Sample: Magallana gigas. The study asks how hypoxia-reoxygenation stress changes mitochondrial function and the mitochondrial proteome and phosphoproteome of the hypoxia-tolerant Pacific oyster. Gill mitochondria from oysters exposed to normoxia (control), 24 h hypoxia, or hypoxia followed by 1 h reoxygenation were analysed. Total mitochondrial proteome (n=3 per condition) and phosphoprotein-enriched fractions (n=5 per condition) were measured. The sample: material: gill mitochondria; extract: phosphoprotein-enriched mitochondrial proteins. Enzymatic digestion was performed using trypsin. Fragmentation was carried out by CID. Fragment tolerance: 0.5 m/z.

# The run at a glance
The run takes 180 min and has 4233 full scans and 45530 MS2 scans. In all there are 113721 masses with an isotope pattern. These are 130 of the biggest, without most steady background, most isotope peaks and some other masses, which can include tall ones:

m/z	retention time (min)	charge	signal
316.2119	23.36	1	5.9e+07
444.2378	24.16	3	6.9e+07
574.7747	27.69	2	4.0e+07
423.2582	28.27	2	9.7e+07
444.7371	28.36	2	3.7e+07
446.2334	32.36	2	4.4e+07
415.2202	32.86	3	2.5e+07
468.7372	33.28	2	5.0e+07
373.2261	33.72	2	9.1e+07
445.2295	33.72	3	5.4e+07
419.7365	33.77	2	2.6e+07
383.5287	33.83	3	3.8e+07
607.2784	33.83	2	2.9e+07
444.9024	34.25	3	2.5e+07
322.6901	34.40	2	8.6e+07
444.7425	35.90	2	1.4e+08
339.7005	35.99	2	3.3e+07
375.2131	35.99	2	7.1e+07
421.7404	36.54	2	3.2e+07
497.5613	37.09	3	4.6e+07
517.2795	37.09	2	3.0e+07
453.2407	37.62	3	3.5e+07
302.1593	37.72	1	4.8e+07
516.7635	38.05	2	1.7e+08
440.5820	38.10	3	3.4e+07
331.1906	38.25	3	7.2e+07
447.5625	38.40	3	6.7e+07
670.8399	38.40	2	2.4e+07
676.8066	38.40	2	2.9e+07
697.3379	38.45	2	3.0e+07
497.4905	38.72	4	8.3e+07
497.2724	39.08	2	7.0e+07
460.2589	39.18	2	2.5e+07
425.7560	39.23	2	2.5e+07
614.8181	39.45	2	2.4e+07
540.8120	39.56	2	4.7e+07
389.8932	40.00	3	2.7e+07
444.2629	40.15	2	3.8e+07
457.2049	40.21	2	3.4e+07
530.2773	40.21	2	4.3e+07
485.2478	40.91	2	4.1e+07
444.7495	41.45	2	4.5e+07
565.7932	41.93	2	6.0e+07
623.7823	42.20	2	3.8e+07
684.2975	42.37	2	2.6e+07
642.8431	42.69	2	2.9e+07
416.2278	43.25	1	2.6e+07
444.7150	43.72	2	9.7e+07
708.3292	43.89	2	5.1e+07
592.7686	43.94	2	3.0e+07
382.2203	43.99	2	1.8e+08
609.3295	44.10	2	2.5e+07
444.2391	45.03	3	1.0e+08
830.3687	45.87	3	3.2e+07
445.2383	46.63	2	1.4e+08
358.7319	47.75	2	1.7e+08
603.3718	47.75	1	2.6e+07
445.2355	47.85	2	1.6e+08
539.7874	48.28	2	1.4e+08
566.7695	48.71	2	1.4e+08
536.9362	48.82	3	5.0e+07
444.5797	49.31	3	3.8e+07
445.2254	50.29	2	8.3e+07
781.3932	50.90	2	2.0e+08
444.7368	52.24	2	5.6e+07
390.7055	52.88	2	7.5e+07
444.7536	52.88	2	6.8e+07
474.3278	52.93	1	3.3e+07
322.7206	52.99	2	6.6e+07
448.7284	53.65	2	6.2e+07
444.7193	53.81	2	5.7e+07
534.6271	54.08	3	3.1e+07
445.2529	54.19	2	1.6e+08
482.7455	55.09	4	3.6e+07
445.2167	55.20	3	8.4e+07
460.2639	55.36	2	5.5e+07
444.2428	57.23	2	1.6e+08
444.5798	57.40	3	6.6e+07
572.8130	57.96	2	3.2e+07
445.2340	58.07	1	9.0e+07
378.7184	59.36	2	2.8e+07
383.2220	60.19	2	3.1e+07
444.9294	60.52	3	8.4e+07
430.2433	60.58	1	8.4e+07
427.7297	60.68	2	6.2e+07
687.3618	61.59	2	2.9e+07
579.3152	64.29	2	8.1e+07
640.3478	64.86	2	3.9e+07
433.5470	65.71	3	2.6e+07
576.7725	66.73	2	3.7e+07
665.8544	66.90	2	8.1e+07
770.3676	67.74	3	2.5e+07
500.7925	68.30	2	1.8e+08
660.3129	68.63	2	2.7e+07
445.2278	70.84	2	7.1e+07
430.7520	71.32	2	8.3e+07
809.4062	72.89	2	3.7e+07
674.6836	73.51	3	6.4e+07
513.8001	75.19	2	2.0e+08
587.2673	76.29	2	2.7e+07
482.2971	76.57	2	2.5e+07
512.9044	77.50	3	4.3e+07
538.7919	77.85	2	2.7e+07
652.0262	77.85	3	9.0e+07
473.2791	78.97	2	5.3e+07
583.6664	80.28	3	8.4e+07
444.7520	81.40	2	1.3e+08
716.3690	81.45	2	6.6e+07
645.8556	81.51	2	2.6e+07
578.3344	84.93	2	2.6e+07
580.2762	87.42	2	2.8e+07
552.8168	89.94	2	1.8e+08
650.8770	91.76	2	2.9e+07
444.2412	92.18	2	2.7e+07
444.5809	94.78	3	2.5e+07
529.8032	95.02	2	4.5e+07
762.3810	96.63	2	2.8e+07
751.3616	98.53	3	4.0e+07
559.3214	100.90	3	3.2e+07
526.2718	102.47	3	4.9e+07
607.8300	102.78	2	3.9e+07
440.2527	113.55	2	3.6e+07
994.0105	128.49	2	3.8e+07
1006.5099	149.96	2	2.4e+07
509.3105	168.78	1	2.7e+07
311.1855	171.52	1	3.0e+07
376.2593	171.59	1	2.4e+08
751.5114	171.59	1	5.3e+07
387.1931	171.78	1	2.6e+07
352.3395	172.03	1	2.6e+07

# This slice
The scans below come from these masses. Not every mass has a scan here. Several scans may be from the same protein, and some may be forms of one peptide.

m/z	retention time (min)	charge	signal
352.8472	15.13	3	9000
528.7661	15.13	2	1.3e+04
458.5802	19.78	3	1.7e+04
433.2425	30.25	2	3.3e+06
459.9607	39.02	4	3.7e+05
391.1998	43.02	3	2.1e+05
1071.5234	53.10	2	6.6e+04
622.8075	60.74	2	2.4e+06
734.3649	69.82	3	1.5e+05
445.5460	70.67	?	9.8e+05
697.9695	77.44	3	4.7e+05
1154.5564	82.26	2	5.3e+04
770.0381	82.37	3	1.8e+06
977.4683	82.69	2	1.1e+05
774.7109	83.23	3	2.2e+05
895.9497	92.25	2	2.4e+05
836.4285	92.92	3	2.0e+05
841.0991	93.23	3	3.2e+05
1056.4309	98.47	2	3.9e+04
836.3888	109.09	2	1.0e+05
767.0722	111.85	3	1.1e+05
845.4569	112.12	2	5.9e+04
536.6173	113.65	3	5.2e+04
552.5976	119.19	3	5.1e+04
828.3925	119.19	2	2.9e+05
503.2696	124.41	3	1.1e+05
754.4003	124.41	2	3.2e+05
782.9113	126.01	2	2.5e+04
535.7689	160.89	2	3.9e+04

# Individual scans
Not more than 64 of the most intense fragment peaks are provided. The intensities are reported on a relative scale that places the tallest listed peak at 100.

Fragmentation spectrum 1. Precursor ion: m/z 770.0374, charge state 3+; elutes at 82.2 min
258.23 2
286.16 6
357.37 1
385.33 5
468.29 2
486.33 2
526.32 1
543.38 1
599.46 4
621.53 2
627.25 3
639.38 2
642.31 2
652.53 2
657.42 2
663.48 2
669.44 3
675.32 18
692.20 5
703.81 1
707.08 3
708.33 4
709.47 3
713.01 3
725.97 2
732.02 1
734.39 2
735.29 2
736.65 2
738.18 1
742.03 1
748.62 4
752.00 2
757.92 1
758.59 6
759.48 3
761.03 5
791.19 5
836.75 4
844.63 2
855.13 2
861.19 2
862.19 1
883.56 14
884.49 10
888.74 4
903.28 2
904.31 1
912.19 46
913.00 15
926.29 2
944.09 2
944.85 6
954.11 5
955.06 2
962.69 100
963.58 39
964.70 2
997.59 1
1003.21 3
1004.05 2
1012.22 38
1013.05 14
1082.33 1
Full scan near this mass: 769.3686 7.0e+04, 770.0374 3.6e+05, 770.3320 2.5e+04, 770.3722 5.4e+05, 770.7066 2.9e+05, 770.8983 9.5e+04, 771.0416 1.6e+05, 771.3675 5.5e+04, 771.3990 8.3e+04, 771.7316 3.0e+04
Marked peaks: 962.69 [y17^2] | 912.19 [y16^2] | 1012.22 [y18^2] | 675.32 [y18^3] | 883.56 [y15^2] | 286.16 [b3] | 791.19 [y13^2] | 385.33 [b4] | 855.13 [y14^2] | 468.29 [b5-H2O] | 486.33 [b5]
Sequence: DGLVTGGQYNSHQGC[Carbamidomethyl]LPYTIK, probability 99%

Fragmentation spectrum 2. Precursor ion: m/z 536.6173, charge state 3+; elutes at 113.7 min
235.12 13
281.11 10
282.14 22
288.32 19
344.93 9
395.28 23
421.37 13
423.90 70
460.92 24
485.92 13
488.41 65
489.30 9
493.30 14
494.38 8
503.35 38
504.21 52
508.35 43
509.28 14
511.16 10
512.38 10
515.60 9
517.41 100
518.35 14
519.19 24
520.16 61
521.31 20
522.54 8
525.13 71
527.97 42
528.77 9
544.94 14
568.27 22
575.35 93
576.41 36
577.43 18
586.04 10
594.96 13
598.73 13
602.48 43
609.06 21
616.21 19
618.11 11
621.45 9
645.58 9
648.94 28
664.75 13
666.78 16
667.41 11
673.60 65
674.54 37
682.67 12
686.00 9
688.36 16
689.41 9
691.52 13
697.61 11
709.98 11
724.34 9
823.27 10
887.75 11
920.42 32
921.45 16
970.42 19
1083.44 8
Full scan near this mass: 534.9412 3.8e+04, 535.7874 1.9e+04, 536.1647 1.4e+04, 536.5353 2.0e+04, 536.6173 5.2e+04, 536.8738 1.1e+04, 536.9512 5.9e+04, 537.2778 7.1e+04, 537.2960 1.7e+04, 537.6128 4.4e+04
Marked peaks: 517.41 [b9^2] | 575.35 [y5] | 673.60 [y12^2] | 508.35 [b9-H2O^2] | 576.41 [y5 isotope] | 920.42 [b8] | 460.92 [b8^2] | 395.28 [b7-H2O^2] | 609.06 [y11^2] | 288.32 [y5^2] | 688.36 [y6] | 921.45 [b8 isotope] | 493.30 [b4] | 235.12 [a2] | 344.93 [y6^2] | 689.41 [y6 isotope]
Sequence: DFETADKILPMISK, probability 45%

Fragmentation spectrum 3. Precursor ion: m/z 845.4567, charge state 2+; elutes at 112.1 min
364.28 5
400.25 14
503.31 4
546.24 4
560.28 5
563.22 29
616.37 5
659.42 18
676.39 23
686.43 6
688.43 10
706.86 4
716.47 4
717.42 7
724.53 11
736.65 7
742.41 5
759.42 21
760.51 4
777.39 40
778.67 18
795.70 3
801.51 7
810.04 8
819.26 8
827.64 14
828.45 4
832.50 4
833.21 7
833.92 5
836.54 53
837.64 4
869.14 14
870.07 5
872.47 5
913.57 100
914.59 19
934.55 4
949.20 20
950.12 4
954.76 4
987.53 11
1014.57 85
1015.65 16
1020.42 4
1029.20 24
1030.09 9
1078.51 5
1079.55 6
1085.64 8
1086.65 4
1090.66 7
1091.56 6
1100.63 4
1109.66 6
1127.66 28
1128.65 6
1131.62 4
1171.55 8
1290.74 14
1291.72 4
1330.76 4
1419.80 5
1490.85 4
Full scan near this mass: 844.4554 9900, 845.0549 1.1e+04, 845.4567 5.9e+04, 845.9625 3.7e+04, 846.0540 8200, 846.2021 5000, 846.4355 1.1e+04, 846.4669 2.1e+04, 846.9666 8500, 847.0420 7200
Marked peaks: 913.57 [y9] | 1014.57 [y10] | 836.54 [parent-H2O^2] | 777.39 [b7] | 563.22 [b5] | 1127.66 [y11] | 676.39 [b6] | 759.42 [b7-H2O] | 914.59 [y9 isotope] | 1015.65 [y10 isotope] | 400.25 [b4] | 1290.74 [y12] | 717.42 [y7] | 1128.65 [y11 isotope] | 1109.66 [y11-H2O] | 616.37 [y6] | 1419.80 [y13] | 1291.72 [y12 isotope] | 1490.85 [y14] | 503.31 [y5] | 760.51 [b7-H2O isotope] | 546.24 [b5-NH3]
Sequence: [Carbamidomethyl]-AAAEYLTPVTLELGGK, probability 70%

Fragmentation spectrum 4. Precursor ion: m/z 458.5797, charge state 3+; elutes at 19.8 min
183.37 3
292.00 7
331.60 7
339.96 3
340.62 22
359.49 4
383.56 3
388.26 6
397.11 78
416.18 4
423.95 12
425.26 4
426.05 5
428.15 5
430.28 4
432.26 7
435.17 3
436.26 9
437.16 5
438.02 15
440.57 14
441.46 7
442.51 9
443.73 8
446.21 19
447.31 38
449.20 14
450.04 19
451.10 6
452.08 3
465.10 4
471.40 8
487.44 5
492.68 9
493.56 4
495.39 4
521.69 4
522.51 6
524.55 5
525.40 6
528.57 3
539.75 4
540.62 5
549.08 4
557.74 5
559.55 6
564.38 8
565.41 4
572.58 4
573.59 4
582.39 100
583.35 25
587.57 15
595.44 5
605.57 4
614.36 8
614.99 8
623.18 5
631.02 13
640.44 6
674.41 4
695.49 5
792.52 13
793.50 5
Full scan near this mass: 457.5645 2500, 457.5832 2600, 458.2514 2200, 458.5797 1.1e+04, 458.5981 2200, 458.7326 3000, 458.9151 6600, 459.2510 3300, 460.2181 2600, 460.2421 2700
Marked peaks: 582.39 [y6 or b5] | 340.62 [b6^2] | 792.52 [y8 or b7] | 436.26 [b4-H2O] | 614.36 [b12^2] | 525.40 [y5] | 695.49 [y7]
Sequence: [Carbamidomethyl]-HTTGQPLGGHAIK, probability 70%

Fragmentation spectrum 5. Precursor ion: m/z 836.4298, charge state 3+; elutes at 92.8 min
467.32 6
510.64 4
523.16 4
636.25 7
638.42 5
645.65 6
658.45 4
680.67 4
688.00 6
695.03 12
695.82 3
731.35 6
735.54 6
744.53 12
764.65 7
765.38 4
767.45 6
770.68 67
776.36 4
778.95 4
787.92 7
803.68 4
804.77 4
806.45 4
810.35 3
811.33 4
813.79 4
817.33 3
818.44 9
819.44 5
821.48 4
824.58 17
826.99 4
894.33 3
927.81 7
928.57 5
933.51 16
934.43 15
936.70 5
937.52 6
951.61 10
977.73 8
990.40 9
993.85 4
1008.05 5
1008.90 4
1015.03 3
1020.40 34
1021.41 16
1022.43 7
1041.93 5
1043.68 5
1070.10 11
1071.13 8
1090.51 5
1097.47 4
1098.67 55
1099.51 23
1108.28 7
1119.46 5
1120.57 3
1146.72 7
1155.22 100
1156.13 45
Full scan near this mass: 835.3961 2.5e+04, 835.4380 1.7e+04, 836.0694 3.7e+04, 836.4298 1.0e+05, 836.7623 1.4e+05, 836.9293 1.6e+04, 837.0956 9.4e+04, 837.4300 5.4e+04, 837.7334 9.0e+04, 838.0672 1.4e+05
Marked peaks: 1155.22 [y21^2] | 770.68 [y13^2 or y21^3] | 1098.67 [y20^2] | 1020.40 [y9] | 1021.41 [y9 isotope] | 933.51 [y8] | 695.03 [b13^2 or y18^3] | 744.53 [b14^2] | 1070.10 [y19^2] | 818.44 [y7-H2O] | 1119.46 [y10] | 523.16 [y4] | 1097.47 [b11] | 1120.57 [y10 isotope]
Sequence: VVIGGQVEEGEKYVSPTVLTDC[Carbamidomethyl]K, probability 99%

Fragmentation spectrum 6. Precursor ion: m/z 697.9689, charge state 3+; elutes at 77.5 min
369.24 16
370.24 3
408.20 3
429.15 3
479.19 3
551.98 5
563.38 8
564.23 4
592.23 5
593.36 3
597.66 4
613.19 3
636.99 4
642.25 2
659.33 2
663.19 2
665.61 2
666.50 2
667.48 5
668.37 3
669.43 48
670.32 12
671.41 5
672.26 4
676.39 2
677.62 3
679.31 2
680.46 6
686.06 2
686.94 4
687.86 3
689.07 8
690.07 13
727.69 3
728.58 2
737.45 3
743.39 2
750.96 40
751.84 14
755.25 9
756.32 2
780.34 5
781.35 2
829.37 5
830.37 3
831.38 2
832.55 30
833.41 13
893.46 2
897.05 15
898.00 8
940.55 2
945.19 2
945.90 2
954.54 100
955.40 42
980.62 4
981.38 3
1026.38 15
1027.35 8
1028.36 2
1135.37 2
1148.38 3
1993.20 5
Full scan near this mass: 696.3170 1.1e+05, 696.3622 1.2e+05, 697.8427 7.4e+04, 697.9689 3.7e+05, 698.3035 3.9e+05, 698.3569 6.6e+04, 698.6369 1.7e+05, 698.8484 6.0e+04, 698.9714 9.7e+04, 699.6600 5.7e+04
Marked peaks: 954.54 [y15^2] | 669.43 [y11^2] | 750.96 [y12^2] | 832.55 [y13^2] | 369.24 [b6-H2O^2] | 897.05 [y14^2] | 755.25 [b6] | 563.38 [y9^2] | 829.37 [y6] | 592.23 [b5] | 479.19 [y7^2] | 830.37 [y6 isotope] | 613.19 [y4] | 429.15 [b4] | 756.32 [b6 isotope] | 1135.37 [b10]
Sequence: AIDEYYPDPAKSEDYC[Carbamidomethyl]R, probability 99%

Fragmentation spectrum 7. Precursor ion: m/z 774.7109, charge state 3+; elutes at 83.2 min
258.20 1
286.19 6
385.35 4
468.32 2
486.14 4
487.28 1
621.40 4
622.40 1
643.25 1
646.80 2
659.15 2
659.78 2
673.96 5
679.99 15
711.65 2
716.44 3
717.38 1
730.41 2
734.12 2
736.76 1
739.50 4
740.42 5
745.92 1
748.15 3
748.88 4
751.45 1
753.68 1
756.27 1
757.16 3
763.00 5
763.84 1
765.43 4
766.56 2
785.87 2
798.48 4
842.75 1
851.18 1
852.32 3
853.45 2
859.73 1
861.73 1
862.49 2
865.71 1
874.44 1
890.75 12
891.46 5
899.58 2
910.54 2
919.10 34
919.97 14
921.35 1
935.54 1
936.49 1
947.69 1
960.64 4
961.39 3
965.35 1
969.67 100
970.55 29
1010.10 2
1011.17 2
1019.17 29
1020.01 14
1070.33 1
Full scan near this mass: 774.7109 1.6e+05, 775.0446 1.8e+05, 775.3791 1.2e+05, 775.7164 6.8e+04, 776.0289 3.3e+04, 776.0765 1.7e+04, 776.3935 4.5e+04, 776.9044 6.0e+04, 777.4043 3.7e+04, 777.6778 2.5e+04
Compared with scan 1, the neutral mass is about 14.02 Da heavier. The peaks in common include that scan's b3, b4 and b5. Moved by the same mass, divided by the ion's charge: that scan's y15^2 to 890.75, y16^2 to 919.10, y17^2 to 969.67, y18^2 to 1019.17.
Marked peaks: 969.67 [y17^2] | 919.10 [y16^2] | 1019.17 [y18^2] | 890.75 [y15^2] | 286.19 [b3] | 385.35 [b4] | 486.14 [b5] | 960.64 [y17-H2O^2] | 621.40 [y5] | 622.40 [y5 isotope] | 487.28 [b5 isotope]
Sequence: DGLVTGGQYNSHQGC[Propionamide]LPYTIK, probability 70%

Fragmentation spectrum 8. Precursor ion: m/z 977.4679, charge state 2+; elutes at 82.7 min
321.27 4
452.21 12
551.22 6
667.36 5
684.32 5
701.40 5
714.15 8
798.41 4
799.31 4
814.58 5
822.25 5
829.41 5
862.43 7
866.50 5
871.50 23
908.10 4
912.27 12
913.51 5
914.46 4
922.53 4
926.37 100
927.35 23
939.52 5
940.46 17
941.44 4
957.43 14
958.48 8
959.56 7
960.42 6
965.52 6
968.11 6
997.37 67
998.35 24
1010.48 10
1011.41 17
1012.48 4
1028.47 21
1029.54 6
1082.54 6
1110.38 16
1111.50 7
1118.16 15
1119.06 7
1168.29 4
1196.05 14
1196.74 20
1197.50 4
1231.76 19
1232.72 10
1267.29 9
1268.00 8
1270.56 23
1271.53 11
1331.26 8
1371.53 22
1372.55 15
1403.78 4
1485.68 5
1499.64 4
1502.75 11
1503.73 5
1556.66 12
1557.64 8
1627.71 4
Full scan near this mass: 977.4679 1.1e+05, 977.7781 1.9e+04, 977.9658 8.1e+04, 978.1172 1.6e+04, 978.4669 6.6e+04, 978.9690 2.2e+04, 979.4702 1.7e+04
Marked peaks: 926.37 [y7] | 997.37 [y8] | 998.35 [y8 isotope] | 871.50 [y15^2] | 1270.56 [y10] | 927.35 [y7 isotope] | 1371.53 [y11] | 1028.47 [b10] | 1011.41 [b10-NH3] | 940.46 [b9-NH3] | 1110.38 [y9] | 1372.55 [y11 isotope] | 957.43 [b9] | 452.21 [y3] | 1556.66 [y13] | 1271.53 [y10 isotope] | 1502.75 [b14] | 1010.48 [b10-H2O] | 1557.64 [y13 isotope] | 958.48 [b9 isotope] | 714.15 [y5] | 1111.50 [y9 isotope] | 1029.54 [b10 isotope] | 551.22 [y4] | 1485.68 [b14-NH3] | 829.41 [y6] | 684.32 [b7] | 667.36 [b7-NH3] | 939.52 [b9-H2O] | 1503.73 [b14 isotope] | 321.27 [y2] | 1627.71 [y14] | 1012.48 [b10-NH3 isotope] | 941.44 [b9-NH3 isotope] | 1499.64 [y12]
Sequence: LVNAGQTC[Carbamidomethyl]IAPDYVMC[Propionamide]K, probability 75%

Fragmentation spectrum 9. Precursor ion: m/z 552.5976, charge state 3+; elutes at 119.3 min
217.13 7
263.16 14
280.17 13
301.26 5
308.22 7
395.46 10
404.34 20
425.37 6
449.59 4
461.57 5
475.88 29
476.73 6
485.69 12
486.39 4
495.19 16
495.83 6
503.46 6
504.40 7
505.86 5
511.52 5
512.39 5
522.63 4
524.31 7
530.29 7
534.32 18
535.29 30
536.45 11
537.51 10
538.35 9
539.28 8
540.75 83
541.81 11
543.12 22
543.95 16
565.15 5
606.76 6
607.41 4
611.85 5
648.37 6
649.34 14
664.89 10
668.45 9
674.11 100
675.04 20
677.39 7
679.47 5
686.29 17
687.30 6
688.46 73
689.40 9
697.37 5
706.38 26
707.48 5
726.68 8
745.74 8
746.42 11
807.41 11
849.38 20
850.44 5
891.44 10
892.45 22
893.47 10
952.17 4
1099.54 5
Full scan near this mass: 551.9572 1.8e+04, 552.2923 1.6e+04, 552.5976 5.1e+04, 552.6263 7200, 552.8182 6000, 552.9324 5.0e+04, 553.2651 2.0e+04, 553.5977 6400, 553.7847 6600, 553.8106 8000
Marked peaks: 688.46 [y12-H2O^2] | 535.29 [y5] | 475.88 [b7^2] | 706.38 [y7] | 404.34 [y8^2] | 849.38 [b6] | 686.29 [b5] | 495.19 [b8-H2O^2] | 649.34 [y6] | 263.16 [b2] | 485.69 [y9^2] | 807.41 [y8] | 536.45 [y5 isotope] | 668.45 [b11-H2O^2 or b5-H2O] | 504.40 [b8^2] | 677.39 [b11^2] | 687.30 [b5 isotope] | 850.44 [b6 isotope] | 707.48 [y7 isotope] | 611.85 [b10^2] | 1099.54 [y10-H2O] | 697.37 [y12^2]
Sequence: FDYIFYTGNTMVGK, probability 99%

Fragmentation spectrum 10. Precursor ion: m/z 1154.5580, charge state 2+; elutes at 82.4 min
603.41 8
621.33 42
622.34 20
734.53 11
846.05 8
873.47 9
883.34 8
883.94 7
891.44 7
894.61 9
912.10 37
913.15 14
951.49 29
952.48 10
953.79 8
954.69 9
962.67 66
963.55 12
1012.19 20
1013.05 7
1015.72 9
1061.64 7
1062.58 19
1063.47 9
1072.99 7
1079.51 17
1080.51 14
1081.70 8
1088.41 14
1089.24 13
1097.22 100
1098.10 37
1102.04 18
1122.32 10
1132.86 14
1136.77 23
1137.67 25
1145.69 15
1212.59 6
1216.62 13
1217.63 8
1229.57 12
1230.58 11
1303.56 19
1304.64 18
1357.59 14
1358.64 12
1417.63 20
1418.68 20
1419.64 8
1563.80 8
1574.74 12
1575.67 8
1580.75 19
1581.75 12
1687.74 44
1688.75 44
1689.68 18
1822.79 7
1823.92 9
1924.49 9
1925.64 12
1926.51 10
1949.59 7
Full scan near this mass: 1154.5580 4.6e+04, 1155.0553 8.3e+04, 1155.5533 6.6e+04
The same neutral mass as scan 1, at another charge and at about the same time. Recurring here: scan 1's y15^2, y16^2, y17^2 and y18^2.
Marked peaks: 1097.22 [y20^2] | 962.67 [y17^2] | 1687.74 [b16] | 1688.75 [b16 isotope] | 621.33 [y5] | 912.10 [y16^2] | 951.49 [y8] | 1417.63 [y12] | 1418.68 [y12 isotope] | 622.34 [y5 isotope] | 1012.19 [y18^2] | 1303.56 [y11] | 1580.75 [y13] | 1062.58 [y9-NH3] | 1304.64 [y11 isotope] | 1079.51 [y9] | 1145.69 [parent-H2O^2] | 1357.59 [b13] | 1080.51 [y9 isotope] | 1216.62 [y10] | 1574.74 [b15] | 1581.75 [y13 isotope] | 1358.64 [b13 isotope] | 1229.57 [b12] | 734.53 [y6] | 952.48 [y8 isotope] | 1063.47 [y9-NH3 isotope] | 873.47 [b9-H2O] | 1823.92 [y16 isotope] | 894.61 [y7] | 1217.63 [y10 isotope] | 603.41 [y5-H2O] | 846.05 [y14-H2O^2] | 1575.67 [b15 isotope] | 883.34 [y15^2] | 1563.80 [y13-NH3] | 1061.64 [y9-H2O] | 1822.79 [y16] | 891.44 [b9] | 1212.59 [b12-NH3]
Sequence: DGLVTGGQYNSHQGC[Carbamidomethyl]LPYTIK, probability 99%

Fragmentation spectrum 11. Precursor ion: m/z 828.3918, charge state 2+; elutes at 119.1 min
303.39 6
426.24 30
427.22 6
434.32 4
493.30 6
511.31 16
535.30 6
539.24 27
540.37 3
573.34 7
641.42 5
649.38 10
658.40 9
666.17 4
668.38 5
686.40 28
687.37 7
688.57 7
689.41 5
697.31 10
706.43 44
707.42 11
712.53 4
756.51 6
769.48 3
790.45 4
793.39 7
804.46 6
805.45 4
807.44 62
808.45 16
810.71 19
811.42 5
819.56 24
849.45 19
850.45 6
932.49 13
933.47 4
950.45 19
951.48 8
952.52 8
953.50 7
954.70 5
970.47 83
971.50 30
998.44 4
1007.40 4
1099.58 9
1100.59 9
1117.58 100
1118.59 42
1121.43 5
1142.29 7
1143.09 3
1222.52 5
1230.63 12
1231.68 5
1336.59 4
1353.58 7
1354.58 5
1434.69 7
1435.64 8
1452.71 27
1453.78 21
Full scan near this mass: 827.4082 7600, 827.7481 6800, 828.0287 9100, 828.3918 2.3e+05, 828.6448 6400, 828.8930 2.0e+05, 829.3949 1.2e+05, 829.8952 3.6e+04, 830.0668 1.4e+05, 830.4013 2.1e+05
The same neutral mass as scan 9, in a different charge state and at about the same time. Shared peaks include scan 9's b5, b6, y5, y6, y7, y8 and y12^2.
Marked peaks: 1117.58 [y10] | 970.47 [y9] | 807.44 [y8] | 706.43 [y7] | 1118.59 [y10 isotope] | 971.50 [y9 isotope] | 426.24 [b3] | 686.40 [b5] | 539.24 [b4] | 1452.71 [b12] | 819.56 [parent-H2O^2] | 1453.78 [b12 isotope] | 849.45 [b6] | 950.45 [b7] | 808.45 [y8 isotope] | 511.31 [a4] | 932.49 [b7-H2O] | 1230.63 [y11] | 707.42 [y7 isotope] | 649.38 [y6] | 697.31 [y12^2] | 1099.58 [y10-H2O] | 658.40 [a5] | 1435.64 [b12-NH3] | 952.52 [y9-H2O] | 951.48 [b7 isotope] | 1353.58 [b11] | 1434.69 [b12-H2O] | 687.37 [b5 isotope] | 535.30 [y5] | 427.22 [b3 isotope] | 850.45 [b6 isotope] | 1354.58 [b11 isotope] | 1222.52 [b10] | 668.38 [b5-H2O] | 1231.68 [y11 isotope] | 1121.43 [b9] | 434.32 [y4] | 1336.59 [b11-NH3] | 1007.40 [b8] | 790.45 [y8-NH3] | 540.37 [b4 isotope]
Sequence: FDYIFYTGNTMVGK, probability 99%

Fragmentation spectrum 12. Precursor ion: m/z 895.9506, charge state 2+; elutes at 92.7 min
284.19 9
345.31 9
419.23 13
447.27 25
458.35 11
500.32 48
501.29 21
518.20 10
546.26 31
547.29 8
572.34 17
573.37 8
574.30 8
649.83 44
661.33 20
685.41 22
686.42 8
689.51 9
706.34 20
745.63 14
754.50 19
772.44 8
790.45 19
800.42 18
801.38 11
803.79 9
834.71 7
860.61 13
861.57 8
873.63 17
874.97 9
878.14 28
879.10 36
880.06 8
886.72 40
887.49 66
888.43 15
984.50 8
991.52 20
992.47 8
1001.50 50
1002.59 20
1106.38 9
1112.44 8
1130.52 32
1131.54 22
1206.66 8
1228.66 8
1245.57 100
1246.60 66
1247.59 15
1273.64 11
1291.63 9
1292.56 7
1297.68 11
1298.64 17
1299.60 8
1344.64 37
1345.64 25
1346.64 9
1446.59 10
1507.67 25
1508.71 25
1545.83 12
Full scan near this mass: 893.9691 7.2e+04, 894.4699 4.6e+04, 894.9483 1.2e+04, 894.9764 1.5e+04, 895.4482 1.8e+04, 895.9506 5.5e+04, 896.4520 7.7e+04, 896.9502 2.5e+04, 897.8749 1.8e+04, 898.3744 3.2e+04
Marked peaks: 1245.57 [y11] | 1246.60 [y11 isotope] | 887.49 [y8] | 1001.50 [y9] | 886.72 [parent-H2O^2] | 1344.64 [y12] | 1130.52 [y10] | 546.26 [b5] | 447.27 [b4] | 1508.71 [y13 isotope] | 1507.67 [y13] | 1345.64 [y12 isotope] | 685.41 [y6] | 1131.54 [y10 isotope] | 661.33 [b6] | 991.52 [b9] | 1002.59 [y9 isotope] | 790.45 [b7] | 754.50 [y13^2] | 800.42 [y7] | 572.34 [y5] | 888.43 [y8 isotope] | 419.23 [a4] | 1545.83 [b14] | 801.38 [y7 isotope] | 458.35 [y4] | 1446.59 [b13] | 518.20 [a5] | 803.79 [y14^2] | 284.19 [b3] | 1106.38 [b10] | 345.31 [y3] | 547.29 [b5 isotope] | 772.44 [b7-H2O] | 992.47 [b9 isotope] | 686.42 [y6 isotope] | 573.37 [y5 isotope] | 984.50 [y9-NH3]
Sequence: SPVYVDENSDLNLVAR, probability 99%

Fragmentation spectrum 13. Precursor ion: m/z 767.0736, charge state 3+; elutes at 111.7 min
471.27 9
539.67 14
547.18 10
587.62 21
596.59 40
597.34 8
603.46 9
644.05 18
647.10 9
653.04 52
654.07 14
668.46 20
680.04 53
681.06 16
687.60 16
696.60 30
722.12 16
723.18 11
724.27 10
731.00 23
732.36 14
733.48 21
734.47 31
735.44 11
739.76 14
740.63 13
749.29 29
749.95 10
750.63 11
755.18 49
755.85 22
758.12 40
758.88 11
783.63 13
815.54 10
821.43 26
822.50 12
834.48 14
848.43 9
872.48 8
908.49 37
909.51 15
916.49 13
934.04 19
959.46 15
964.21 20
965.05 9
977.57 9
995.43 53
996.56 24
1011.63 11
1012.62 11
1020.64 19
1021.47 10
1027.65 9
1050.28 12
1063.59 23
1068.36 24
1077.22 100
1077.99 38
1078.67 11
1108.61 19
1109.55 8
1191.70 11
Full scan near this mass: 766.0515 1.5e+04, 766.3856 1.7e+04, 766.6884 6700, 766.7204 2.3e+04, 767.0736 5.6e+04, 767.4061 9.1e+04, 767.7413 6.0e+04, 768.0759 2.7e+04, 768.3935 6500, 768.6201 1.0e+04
Marked peaks: 1077.22 [b20^2] | 995.43 [y9] | 653.04 [b12^2] | 596.59 [b11^2] | 908.49 [y8] | 734.47 [y6] | 696.60 [b13^2] | 821.43 [y7] | 996.56 [y9 isotope] | 733.48 [y13^2] | 964.21 [b18^2] | 1108.61 [y10] | 1020.64 [b19^2] | 644.05 [b12-H2O^2 or y17^3] | 909.51 [y8 isotope] | 834.48 [b8] | 783.63 [b15^2] | 822.50 [y7 isotope] | 1050.28 [y19^2] | 1078.67 [b10] | 735.44 [y6 isotope] | 1191.70 [b11] | 848.43 [y15^2] | 1109.55 [y10 isotope]
Sequence: SIAVHPTQPFILSSSDDMLIK, probability 99%

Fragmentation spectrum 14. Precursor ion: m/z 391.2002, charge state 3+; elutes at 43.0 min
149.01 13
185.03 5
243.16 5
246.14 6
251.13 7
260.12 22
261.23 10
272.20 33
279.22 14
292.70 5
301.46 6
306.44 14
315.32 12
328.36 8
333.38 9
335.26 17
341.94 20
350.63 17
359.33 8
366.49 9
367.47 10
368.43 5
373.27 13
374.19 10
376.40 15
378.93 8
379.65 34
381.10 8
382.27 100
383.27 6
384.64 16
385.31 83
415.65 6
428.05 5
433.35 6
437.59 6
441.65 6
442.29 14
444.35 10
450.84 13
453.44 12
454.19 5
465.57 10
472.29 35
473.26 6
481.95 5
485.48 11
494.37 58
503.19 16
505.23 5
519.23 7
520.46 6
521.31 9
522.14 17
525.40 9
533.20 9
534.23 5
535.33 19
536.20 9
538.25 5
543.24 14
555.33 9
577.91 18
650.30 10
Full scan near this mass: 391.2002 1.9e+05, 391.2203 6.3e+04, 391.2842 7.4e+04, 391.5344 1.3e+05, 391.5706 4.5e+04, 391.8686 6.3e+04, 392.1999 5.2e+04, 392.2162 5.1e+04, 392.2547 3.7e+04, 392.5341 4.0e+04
Marked peaks: 385.31 [y3] | 472.29 [y4] | 272.20 [y2] | 350.63 [b6^2] | 543.24 [y5] | 450.84 [b8^2] | 315.32 [b5^2] | 473.26 [y4 isotope]
Sequence: TDHFQASLPR, probability 80%

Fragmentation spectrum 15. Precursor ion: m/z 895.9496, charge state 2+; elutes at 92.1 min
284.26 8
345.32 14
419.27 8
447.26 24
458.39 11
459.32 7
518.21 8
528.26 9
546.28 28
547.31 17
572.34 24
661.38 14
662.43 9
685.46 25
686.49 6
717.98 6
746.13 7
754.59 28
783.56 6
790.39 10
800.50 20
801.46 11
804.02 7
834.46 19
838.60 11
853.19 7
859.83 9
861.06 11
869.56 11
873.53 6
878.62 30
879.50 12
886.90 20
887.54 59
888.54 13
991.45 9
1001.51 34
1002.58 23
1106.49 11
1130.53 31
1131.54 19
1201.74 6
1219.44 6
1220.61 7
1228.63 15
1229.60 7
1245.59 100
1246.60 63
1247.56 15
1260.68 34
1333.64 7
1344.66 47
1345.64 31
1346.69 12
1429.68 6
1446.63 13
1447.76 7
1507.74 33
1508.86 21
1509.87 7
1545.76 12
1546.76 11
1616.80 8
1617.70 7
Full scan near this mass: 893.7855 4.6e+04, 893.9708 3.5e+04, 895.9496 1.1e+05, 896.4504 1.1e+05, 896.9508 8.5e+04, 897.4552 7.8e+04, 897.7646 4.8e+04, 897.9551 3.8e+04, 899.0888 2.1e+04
Same precursor as scan 12. Shared peaks include scan 12's y7, y9, y10, y11, y12, y13, y13^2 and y14^2.
Marked peaks: 1245.59 [y11] | 1246.60 [y11 isotope] | 1344.66 [y12] | 1001.51 [y9] | 1507.74 [y13] | 1130.53 [y10] | 1345.64 [y12 isotope] | 754.59 [y13^2] | 546.28 [b5] | 685.46 [y6] | 572.34 [y5] | 447.26 [b4] | 1002.58 [y9 isotope] | 1508.86 [y13 isotope] | 886.90 [parent-H2O^2] | 800.50 [y7] | 1131.54 [y10 isotope] | 1228.63 [y11-NH3] | 345.32 [y3] | 661.38 [b6] | 1446.63 [b13] | 1545.76 [b14] | 1546.76 [b14 isotope] | 458.39 [y4] | 869.56 [y8-H2O] | 801.46 [y7 isotope] | 1106.49 [b10] | 790.39 [b7] | 991.45 [b9] | 528.26 [b5-H2O] | 419.27 [a4] | 1616.80 [b15] | 518.21 [a5] | 284.26 [b3] | 804.02 [y14^2] | 1333.64 [b12] | 1447.76 [b13 isotope] | 1229.60 [y11-NH3 isotope] | 1617.70 [b15 isotope] | 1219.44 [b11] | 686.49 [y6 isotope] | 783.56 [y7-NH3] | 1429.68 [b13-NH3]
Sequence: SPVYVDENSDLNLVAR, probability 99%

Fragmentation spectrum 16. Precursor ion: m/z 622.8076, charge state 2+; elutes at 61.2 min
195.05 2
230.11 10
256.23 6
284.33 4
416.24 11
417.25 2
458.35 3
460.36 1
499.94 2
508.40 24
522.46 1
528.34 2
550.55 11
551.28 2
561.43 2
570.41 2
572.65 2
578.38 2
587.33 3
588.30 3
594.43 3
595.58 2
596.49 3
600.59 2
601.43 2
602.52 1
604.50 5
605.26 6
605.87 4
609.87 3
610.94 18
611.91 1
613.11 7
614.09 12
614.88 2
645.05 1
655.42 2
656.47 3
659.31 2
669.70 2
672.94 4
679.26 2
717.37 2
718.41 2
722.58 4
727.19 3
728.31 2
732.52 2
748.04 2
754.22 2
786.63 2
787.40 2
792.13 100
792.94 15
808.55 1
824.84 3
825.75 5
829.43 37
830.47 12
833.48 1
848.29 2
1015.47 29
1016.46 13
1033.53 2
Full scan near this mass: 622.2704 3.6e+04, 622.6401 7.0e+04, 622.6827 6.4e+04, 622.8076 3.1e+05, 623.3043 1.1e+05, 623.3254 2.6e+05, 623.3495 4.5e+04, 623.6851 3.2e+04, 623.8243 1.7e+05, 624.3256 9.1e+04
Marked peaks: 829.43 [y7] | 1015.47 [y8] | 508.40 [y8^2] | 1016.46 [y8 isotope] | 614.09 [parent-H2O^2] | 830.47 [y7 isotope] | 416.24 [b3] | 230.11 [b2] | 458.35 [y4] | 417.25 [b3 isotope] | 787.40 [b6]
Sequence: TQWPNC[Carbamidomethyl]PTLK, probability 98%

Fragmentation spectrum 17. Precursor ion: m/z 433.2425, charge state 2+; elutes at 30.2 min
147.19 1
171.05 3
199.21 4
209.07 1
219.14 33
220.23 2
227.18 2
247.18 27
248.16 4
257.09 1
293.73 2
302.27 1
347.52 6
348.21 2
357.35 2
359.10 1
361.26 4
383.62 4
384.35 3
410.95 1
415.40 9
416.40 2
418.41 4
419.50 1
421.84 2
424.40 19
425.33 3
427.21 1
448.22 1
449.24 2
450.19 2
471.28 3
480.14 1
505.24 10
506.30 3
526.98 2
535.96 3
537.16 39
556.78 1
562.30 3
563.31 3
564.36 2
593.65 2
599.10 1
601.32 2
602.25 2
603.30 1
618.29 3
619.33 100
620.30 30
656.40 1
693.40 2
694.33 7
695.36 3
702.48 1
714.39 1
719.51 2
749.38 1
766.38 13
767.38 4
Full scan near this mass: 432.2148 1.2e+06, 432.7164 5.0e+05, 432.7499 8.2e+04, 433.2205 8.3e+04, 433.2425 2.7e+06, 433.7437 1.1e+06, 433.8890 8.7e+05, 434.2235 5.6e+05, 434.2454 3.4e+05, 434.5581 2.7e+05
Marked peaks: 619.33 [y6] | 219.14 [a2] | 620.30 [y6 isotope] | 247.18 [b2] | 424.40 [parent-H2O^2] | 766.38 [y7] | 505.24 [b5 or y5] | 767.38 [y7 isotope] | 248.16 [y2] | 418.41 [y4] | 618.29 [b6] | 419.50 [y4 isotope]
Sequence: VFNSGITK, probability 99%

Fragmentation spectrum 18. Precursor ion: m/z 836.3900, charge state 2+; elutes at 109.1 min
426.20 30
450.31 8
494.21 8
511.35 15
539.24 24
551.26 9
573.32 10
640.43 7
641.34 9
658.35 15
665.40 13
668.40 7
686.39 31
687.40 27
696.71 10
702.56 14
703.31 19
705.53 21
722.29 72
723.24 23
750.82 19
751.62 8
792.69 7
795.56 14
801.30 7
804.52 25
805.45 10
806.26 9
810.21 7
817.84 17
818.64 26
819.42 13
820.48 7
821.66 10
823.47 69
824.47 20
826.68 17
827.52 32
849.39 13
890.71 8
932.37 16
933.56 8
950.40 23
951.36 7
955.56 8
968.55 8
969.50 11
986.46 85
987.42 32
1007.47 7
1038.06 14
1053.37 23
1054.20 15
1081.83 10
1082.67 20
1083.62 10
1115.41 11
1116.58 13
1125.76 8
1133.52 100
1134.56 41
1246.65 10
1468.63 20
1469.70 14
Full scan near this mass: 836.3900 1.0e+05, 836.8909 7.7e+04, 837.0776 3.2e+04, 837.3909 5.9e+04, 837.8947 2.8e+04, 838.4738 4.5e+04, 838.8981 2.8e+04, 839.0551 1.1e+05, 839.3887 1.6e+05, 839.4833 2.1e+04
Compared with scan 9, the neutral mass is about 15.99 Da heavier. Recurring here: that scan's b5 and b6. Shifted by that mass, divided by the ion's charge: scan 9's y5 to 551.26, y6 to 665.40, y7 to 722.29, y8 to 823.47, y12^2 to 705.53.
Marked peaks: 1133.52 [y10] | 986.46 [y9] | 722.29 [y7] | 823.47 [y8] | 1134.56 [y10 isotope] | 827.52 [parent-H2O^2] | 987.42 [y9 isotope] | 686.39 [b5] | 426.20 [b3] | 539.24 [b4] | 950.40 [b7] | 723.24 [y7 isotope] | 705.53 [y12^2] | 1468.63 [b12] | 824.47 [y8 isotope] | 932.37 [b7-H2O] | 658.35 [a5] | 1469.70 [b12 isotope] | 665.40 [y6] | 849.39 [b6] | 1246.65 [y11] | 551.26 [y5] | 450.31 [y4] | 494.21 [y9^2] | 933.56 [b7-H2O isotope] | 668.40 [b5-H2O] | 951.36 [b7 isotope] | 1007.47 [b8]
Sequence: FDYIFYTGNTM[Oxidation]VGK, probability 99%

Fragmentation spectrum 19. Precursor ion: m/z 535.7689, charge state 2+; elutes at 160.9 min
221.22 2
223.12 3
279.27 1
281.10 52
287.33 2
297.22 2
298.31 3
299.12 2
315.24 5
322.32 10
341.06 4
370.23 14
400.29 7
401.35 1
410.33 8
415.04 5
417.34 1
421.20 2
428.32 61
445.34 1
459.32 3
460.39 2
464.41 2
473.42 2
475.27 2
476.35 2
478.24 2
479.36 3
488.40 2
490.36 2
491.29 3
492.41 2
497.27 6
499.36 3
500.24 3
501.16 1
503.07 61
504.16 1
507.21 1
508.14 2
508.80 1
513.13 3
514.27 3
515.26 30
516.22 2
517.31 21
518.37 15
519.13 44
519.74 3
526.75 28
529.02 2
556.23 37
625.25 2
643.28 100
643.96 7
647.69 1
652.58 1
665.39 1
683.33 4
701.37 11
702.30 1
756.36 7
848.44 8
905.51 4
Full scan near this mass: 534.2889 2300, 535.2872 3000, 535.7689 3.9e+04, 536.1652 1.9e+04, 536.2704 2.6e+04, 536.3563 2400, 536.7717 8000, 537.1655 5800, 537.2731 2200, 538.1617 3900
Marked peaks: 643.28 [y5] | 428.32 [b5] | 556.23 [y4] | 515.26 [b6] | 526.75 [parent-H2O^2] | 370.23 [y3] | 701.37 [b7] | 848.44 [b8] | 410.33 [b5-H2O] | 756.36 [y6] | 400.29 [a5] | 497.27 [b6-H2O] | 315.24 [b4] | 683.33 [b7-H2O] | 905.51 [b9] | 223.12 [y2] | 297.22 [b4-H2O] | 516.22 [b6 isotope] | 625.25 [y5-H2O] | 702.30 [b7 isotope]
Sequence: SGGLLSWFGF, probability 99%

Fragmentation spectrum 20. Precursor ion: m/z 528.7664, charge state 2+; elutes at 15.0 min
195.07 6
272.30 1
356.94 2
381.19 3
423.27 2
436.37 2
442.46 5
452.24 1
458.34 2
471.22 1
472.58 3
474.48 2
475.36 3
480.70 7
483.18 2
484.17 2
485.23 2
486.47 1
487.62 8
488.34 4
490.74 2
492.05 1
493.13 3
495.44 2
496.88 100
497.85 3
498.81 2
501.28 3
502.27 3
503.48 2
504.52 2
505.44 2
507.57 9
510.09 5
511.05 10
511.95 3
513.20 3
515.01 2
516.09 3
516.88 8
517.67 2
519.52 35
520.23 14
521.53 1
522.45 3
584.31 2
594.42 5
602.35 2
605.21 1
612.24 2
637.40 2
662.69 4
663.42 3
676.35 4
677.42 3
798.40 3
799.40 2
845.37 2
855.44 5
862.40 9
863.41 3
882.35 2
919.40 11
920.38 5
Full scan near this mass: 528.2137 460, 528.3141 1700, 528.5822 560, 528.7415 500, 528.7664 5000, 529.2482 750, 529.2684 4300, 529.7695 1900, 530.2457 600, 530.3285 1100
Marked peaks: 519.52 [parent-H2O^2] | 919.40 [y9] | 862.40 [y8] | 195.07 [b2] | 920.38 [y9 isotope] | 676.35 [y6] | 863.41 [y8 isotope] | 381.19 [b4] | 845.37 [y8-NH3] | 882.35 [b9]
Sequence: HGGEAM[Oxidation]VAIR, probability 99%

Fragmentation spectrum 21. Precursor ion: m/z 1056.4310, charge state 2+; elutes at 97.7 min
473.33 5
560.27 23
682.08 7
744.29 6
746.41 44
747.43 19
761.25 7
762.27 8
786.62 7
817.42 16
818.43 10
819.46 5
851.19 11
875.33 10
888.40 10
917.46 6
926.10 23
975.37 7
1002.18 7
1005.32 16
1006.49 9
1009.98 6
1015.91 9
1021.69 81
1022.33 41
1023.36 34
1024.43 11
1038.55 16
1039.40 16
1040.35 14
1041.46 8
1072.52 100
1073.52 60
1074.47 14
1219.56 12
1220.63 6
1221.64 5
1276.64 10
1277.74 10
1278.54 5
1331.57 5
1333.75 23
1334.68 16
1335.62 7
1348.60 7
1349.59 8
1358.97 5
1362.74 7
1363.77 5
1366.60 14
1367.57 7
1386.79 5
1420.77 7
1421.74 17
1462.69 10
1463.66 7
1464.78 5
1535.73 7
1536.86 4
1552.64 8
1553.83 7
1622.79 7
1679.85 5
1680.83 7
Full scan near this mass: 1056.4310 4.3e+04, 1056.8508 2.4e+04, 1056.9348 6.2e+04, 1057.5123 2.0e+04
Marked peaks: 1072.52 [y9] | 1073.52 [y9 isotope] | 746.41 [y5] | 1022.33 [b10-H2O] | 560.27 [y4] | 1333.75 [y12] | 926.10 [y17^2] | 747.43 [y5 isotope] | 1334.68 [y12 isotope] | 817.42 [y6] | 1366.60 [b14] | 1219.56 [y10] | 1462.69 [y13] | 1277.74 [y11 isotope] | 1276.64 [y11] | 818.43 [y6 isotope] | 875.33 [b9-H2O] | 888.40 [y7] | 1552.64 [b15] | 1349.59 [b14-NH3] | 762.27 [b7-NH3] | 1535.73 [b15-NH3] | 1463.66 [y13 isotope] | 1348.60 [b14-H2O] | 761.25 [b7-H2O] | 1553.83 [b15 isotope] | 1622.79 [y14] | 1367.57 [b14 isotope] | 975.37 [y8] | 1220.63 [y10 isotope] | 1679.85 [y15] | 473.33 [y3] | 1536.86 [b15-NH3 isotope]
Sequence: TC[Carbamidomethyl]GNGC[Carbamidomethyl]EGGFPSAAWSYYK, probability 99%

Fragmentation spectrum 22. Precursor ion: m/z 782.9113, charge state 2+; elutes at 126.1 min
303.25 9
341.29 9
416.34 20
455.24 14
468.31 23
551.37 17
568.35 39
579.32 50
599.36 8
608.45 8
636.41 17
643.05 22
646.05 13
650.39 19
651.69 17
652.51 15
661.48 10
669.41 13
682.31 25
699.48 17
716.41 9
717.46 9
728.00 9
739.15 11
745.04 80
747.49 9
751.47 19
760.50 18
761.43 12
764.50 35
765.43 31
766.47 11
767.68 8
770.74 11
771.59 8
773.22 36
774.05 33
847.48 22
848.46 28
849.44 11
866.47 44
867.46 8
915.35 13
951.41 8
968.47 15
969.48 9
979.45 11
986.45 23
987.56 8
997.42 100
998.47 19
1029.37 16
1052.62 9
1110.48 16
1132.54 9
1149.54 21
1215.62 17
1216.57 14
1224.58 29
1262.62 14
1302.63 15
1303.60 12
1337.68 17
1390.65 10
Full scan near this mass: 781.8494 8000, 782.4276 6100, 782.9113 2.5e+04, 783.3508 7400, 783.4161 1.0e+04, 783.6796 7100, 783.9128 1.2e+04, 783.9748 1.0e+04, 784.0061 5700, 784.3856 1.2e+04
Marked peaks: 997.42 [y8] | 579.32 [y4] | 866.47 [y7] | 568.35 [b5] | 1224.58 [y10] | 848.46 [y7-H2O] | 682.31 [b6-NH3] | 986.45 [b9] | 1149.54 [b10] | 416.34 [y3] | 650.39 [y5] | 751.47 [y6] | 998.47 [y8 isotope] | 551.37 [b5-NH3] | 699.48 [b6] | 1337.68 [y11] | 1110.48 [y9] | 968.47 [b9-H2O] | 1262.62 [b11] | 455.24 [b4] | 669.41 [y11^2] | 915.35 [b8] | 979.45 [y8-H2O] | 1390.65 [b12] | 303.25 [y2] | 1132.54 [b10-NH3] | 341.29 [b3] | 987.56 [b9 isotope] | 867.46 [y7 isotope]
Sequence: [Carbamidomethyl]-GLLNIMDTAYIQR, probability 70%

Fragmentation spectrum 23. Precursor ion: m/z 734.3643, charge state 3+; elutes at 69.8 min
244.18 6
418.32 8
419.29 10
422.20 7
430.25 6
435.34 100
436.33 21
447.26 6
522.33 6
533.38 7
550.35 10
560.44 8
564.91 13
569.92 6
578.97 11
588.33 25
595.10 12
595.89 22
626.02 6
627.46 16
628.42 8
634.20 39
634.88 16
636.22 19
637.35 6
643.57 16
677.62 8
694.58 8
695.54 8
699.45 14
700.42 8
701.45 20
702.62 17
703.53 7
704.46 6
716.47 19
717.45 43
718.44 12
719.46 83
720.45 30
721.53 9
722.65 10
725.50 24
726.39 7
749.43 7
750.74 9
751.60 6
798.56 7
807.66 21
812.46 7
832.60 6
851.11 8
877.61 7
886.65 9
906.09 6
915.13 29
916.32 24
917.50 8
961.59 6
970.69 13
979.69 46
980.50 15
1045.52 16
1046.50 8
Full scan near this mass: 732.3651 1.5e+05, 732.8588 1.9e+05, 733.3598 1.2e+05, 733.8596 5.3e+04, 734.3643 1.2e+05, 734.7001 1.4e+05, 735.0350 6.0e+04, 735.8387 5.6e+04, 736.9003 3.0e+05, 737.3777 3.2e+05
Marked peaks: 979.69 [b18^2] | 634.20 [b11-H2O^2] | 915.13 [b17^2] | 588.33 [y6] | 807.66 [b14^2] | 701.45 [y7] | 1045.52 [y10] | 643.57 [b11^2] | 970.69 [b18-H2O^2] | 578.97 [b10^2] | 550.35 [b5-H2O] | 750.74 [b13^2 or y14-H2O^2] | 886.65 [b16^2] | 695.54 [y13^2] | 1046.50 [y10 isotope] | 851.11 [b15^2] | 877.61 [b16-H2O^2] | 798.56 [b14-H2O^2] | 906.09 [b17-H2O^2] | 430.25 [y4] | 522.33 [b9^2] | 569.92 [b10-H2O^2] | 244.18 [y2]
Sequence: ILRGQDEC[Propionamide]GIESQISAGEPK, probability 70%

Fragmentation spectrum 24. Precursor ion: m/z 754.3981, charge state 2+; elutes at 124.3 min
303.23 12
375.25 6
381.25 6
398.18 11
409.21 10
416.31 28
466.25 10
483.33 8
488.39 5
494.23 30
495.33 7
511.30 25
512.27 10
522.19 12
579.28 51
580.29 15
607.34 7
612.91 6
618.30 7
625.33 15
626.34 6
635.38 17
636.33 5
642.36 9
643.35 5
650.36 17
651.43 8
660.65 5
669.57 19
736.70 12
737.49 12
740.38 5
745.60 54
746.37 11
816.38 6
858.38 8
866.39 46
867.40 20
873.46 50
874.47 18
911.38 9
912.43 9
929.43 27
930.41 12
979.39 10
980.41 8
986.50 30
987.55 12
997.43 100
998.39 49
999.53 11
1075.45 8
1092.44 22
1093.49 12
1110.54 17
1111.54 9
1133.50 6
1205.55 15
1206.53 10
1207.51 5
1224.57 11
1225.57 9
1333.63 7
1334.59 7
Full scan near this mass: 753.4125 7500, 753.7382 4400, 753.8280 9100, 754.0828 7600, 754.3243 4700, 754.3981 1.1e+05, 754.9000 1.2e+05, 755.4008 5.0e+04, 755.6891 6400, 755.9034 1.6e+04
Marked peaks: 997.43 [y8] | 745.60 [parent-H2O^2] | 579.28 [y4] | 998.39 [y8 isotope] | 866.39 [y7] | 494.23 [b5-NH3] | 416.31 [y3] | 929.43 [b9] | 511.30 [b5] | 1092.44 [b10] | 867.40 [y7 isotope] | 669.57 [y11^2] | 650.36 [y5] | 1110.54 [y9] | 1205.55 [b11] | 625.33 [b6-NH3] | 580.29 [y4 isotope] | 303.23 [y2] | 930.41 [b9 isotope] | 398.18 [b4] | 1224.57 [y10] | 512.27 [b5 isotope] | 979.39 [y8-H2O] | 912.43 [b9-NH3] | 911.38 [b9-H2O] | 1111.54 [y9 isotope] | 642.36 [b6] | 1225.57 [y10 isotope] | 858.38 [b8] | 1075.45 [b10-NH3] | 651.43 [y5 isotope] | 483.33 [a5] | 495.33 [b5-NH3 isotope] | 1333.63 [b12] | 626.34 [b6-NH3 isotope] | 612.91 [y10^2] | 381.25 [b4-NH3] | 643.35 [b6 isotope] | 740.38 [b7-NH3]
Sequence: GLLNIMDTAYIQR, probability 99%

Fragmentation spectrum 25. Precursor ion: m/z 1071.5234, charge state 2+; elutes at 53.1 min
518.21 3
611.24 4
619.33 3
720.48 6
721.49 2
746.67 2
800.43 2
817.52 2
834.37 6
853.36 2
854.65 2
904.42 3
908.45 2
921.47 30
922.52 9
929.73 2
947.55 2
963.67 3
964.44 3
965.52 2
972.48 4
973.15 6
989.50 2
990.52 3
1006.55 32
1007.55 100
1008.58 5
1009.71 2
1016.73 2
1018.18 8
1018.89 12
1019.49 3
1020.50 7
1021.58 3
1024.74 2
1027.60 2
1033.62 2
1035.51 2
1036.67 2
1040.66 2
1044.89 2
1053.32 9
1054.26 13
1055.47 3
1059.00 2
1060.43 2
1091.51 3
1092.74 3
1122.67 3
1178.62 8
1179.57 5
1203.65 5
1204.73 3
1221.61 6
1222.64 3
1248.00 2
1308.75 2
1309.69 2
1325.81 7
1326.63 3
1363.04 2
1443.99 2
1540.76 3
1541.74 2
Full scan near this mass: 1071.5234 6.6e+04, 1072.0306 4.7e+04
Marked peaks: 921.47 [y8] | 922.52 [y8 isotope] | 1178.62 [y11] | 1020.50 [y9] | 1221.61 [b12] | 834.37 [y7] | 720.48 [y6] | 1179.57 [y11 isotope] | 1203.65 [b12-H2O] | 972.48 [y18^2] | 964.44 [b9] | 1091.51 [y10] | 518.21 [y4] | 1540.76 [y14] | 904.42 [y8-NH3] | 619.33 [y5] | 1122.67 [b11] | 1021.58 [y9 isotope] | 1222.64 [b12 isotope] | 1033.62 [b10-H2O] | 1541.74 [y14 isotope] | 800.43 [b8-NH3] | 947.55 [b9-NH3] | 1308.75 [b13] | 1309.69 [b13 isotope] | 721.49 [y6 isotope] | 965.52 [b9 isotope]
Sequence: VVTSNTSQFSAVSNTTTQNR, probability 99%

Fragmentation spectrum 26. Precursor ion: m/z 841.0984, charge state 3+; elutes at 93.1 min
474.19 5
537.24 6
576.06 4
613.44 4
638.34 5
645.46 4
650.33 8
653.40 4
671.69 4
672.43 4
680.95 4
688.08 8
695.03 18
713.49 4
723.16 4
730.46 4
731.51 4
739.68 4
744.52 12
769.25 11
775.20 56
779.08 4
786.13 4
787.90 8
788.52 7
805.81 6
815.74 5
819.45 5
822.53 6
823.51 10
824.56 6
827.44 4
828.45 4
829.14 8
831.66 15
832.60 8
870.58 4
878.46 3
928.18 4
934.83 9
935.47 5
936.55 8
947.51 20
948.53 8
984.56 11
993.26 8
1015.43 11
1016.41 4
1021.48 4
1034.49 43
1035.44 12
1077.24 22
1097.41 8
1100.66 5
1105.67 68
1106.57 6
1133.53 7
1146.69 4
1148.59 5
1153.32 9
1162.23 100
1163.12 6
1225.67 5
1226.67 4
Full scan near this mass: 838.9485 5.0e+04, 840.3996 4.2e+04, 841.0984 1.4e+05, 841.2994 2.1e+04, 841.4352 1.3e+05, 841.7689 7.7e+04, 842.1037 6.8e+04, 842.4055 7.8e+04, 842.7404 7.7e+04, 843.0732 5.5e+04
Marked peaks: 1162.23 [y21^2] | 1105.67 [y20^2] | 775.20 [y21^3] | 1077.24 [y19^2] | 695.03 [b13^2] | 984.56 [y17^2] | 934.83 [y16^2 or b18-H2O^2] | 1153.32 [y21-H2O^2] | 1133.53 [y10] | 1225.67 [b12] | 613.44 [b12^2] | 1226.67 [b12 isotope] | 870.58 [y15^2] | 653.40 [b7]
Sequence: VVIGGQVEEGEKYISPTVLTDC[Carbamidomethyl]K, probability 90%

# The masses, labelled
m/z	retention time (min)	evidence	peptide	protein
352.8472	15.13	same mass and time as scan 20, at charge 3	HGGEAM[Oxidation]VAIR	a variant or close relative of Aldehyde dehydrogenase (A0A8W8N9P1)
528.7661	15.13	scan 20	HGGEAM[Oxidation]VAIR	a variant or close relative of Aldehyde dehydrogenase (A0A8W8N9P1)
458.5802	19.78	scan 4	[Carbamidomethyl]-HTTGQPLGGHAIK (uncertain)	Cathepsin B-like cysteine proteinase (K1QS40), if the peptide is right
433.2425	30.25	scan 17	VFNSGITK	Aldehyde dehydrogenase (A0A8W8N9P1)
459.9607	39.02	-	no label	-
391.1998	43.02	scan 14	TDHFQASLPR (uncertain)	Carnitine O-palmitoyltransferase 2, mitochondrial (K1PT38), if the peptide is right
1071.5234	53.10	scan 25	VVTSNTSQFSAVSNTTTQNR	Latrophilin-3 (A0A8W8NAY6)
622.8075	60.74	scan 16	TQWPNC[Carbamidomethyl]PTLK	Cathepsin B-like cysteine proteinase (K1QS40)
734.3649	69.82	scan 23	ILRGQDEC[Propionamide]GIESQISAGEPK (uncertain)	Cathepsin B-like cysteine proteinase (K1QS40), if the peptide is right
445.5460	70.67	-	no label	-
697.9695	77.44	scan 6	AIDEYYPDPAKSEDYC[Carbamidomethyl]R	Aldehyde dehydrogenase (A0A8W8N9P1)
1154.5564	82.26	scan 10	DGLVTGGQYNSHQGC[Carbamidomethyl]LPYTIK	Cathepsin B-like cysteine proteinase (K1QS40)
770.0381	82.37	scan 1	DGLVTGGQYNSHQGC[Carbamidomethyl]LPYTIK	Cathepsin B-like cysteine proteinase (K1QS40)
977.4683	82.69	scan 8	LVNAGQTC[Carbamidomethyl]IAPDYVMC[Propionamide]K (uncertain)	Aldehyde dehydrogenase (A0A8W8N9P1), if the peptide is right
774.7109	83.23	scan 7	DGLVTGGQYNSHQGC[Propionamide]LPYTIK (uncertain)	Cathepsin B-like cysteine proteinase (K1QS40), if the peptide is right
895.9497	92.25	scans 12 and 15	SPVYVDENSDLNLVAR	Aldehyde dehydrogenase (A0A8W8N9P1)
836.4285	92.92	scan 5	VVIGGQVEEGEKYVSPTVLTDC[Carbamidomethyl]K	Aldehyde dehydrogenase (A0A8W8N9P1)
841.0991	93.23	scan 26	VVIGGQVEEGEKYISPTVLTDC[Carbamidomethyl]K	a variant or close relative of Aldehyde dehydrogenase (A0A8W8N9P1)
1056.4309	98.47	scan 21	TC[Carbamidomethyl]GNGC[Carbamidomethyl]EGGFPSAAWSYYK	Cathepsin B-like cysteine proteinase (K1QS40)
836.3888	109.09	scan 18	FDYIFYTGNTM[Oxidation]VGK	Aldehyde dehydrogenase (A0A8W8N9P1)
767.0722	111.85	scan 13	SIAVHPTQPFILSSSDDMLIK	Coatomer subunit beta' (A0A8W8KG05)
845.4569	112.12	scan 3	[Carbamidomethyl]-AAAEYLTPVTLELGGK (uncertain)	Aldehyde dehydrogenase (A0A8W8N9P1), if the peptide is right
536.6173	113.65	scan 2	DFETADKILPMISK (only a guess)	Coatomer subunit beta' (A0A8W8KG05), if the peptide is right
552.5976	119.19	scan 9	FDYIFYTGNTMVGK	Aldehyde dehydrogenase (A0A8W8N9P1)
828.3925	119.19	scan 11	FDYIFYTGNTMVGK	Aldehyde dehydrogenase (A0A8W8N9P1)
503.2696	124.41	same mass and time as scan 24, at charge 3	GLLNIMDTAYIQR	Aldehyde dehydrogenase (A0A8W8N9P1)
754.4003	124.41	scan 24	GLLNIMDTAYIQR	Aldehyde dehydrogenase (A0A8W8N9P1)
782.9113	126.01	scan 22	[Carbamidomethyl]-GLLNIMDTAYIQR (uncertain)	Aldehyde dehydrogenase (A0A8W8N9P1), if the peptide is right
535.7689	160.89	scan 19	SGGLLSWFGF	Aldehyde dehydrogenase (A0A8W8N9P1)

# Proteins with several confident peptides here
- Scans 1, 10, 16 and 21: 3 peptides of Cathepsin B-like cysteine proteinase (CGI_10027022, K1QS40, Magallana gigas). These scans cover residues 97-106, 153-171 and 173-193 of its 341 residues. Scans 4, 7 and 23 may belong here too.
- Scans 5, 6, 9, 11, 12, 15, 17, 18, 19, 20, 24 and 26: 9 peptides of Aldehyde dehydrogenase (A0A8W8N9P1, Magallana gigas) or of its close relatives. Scans 3, 8 and 22 may belong here too.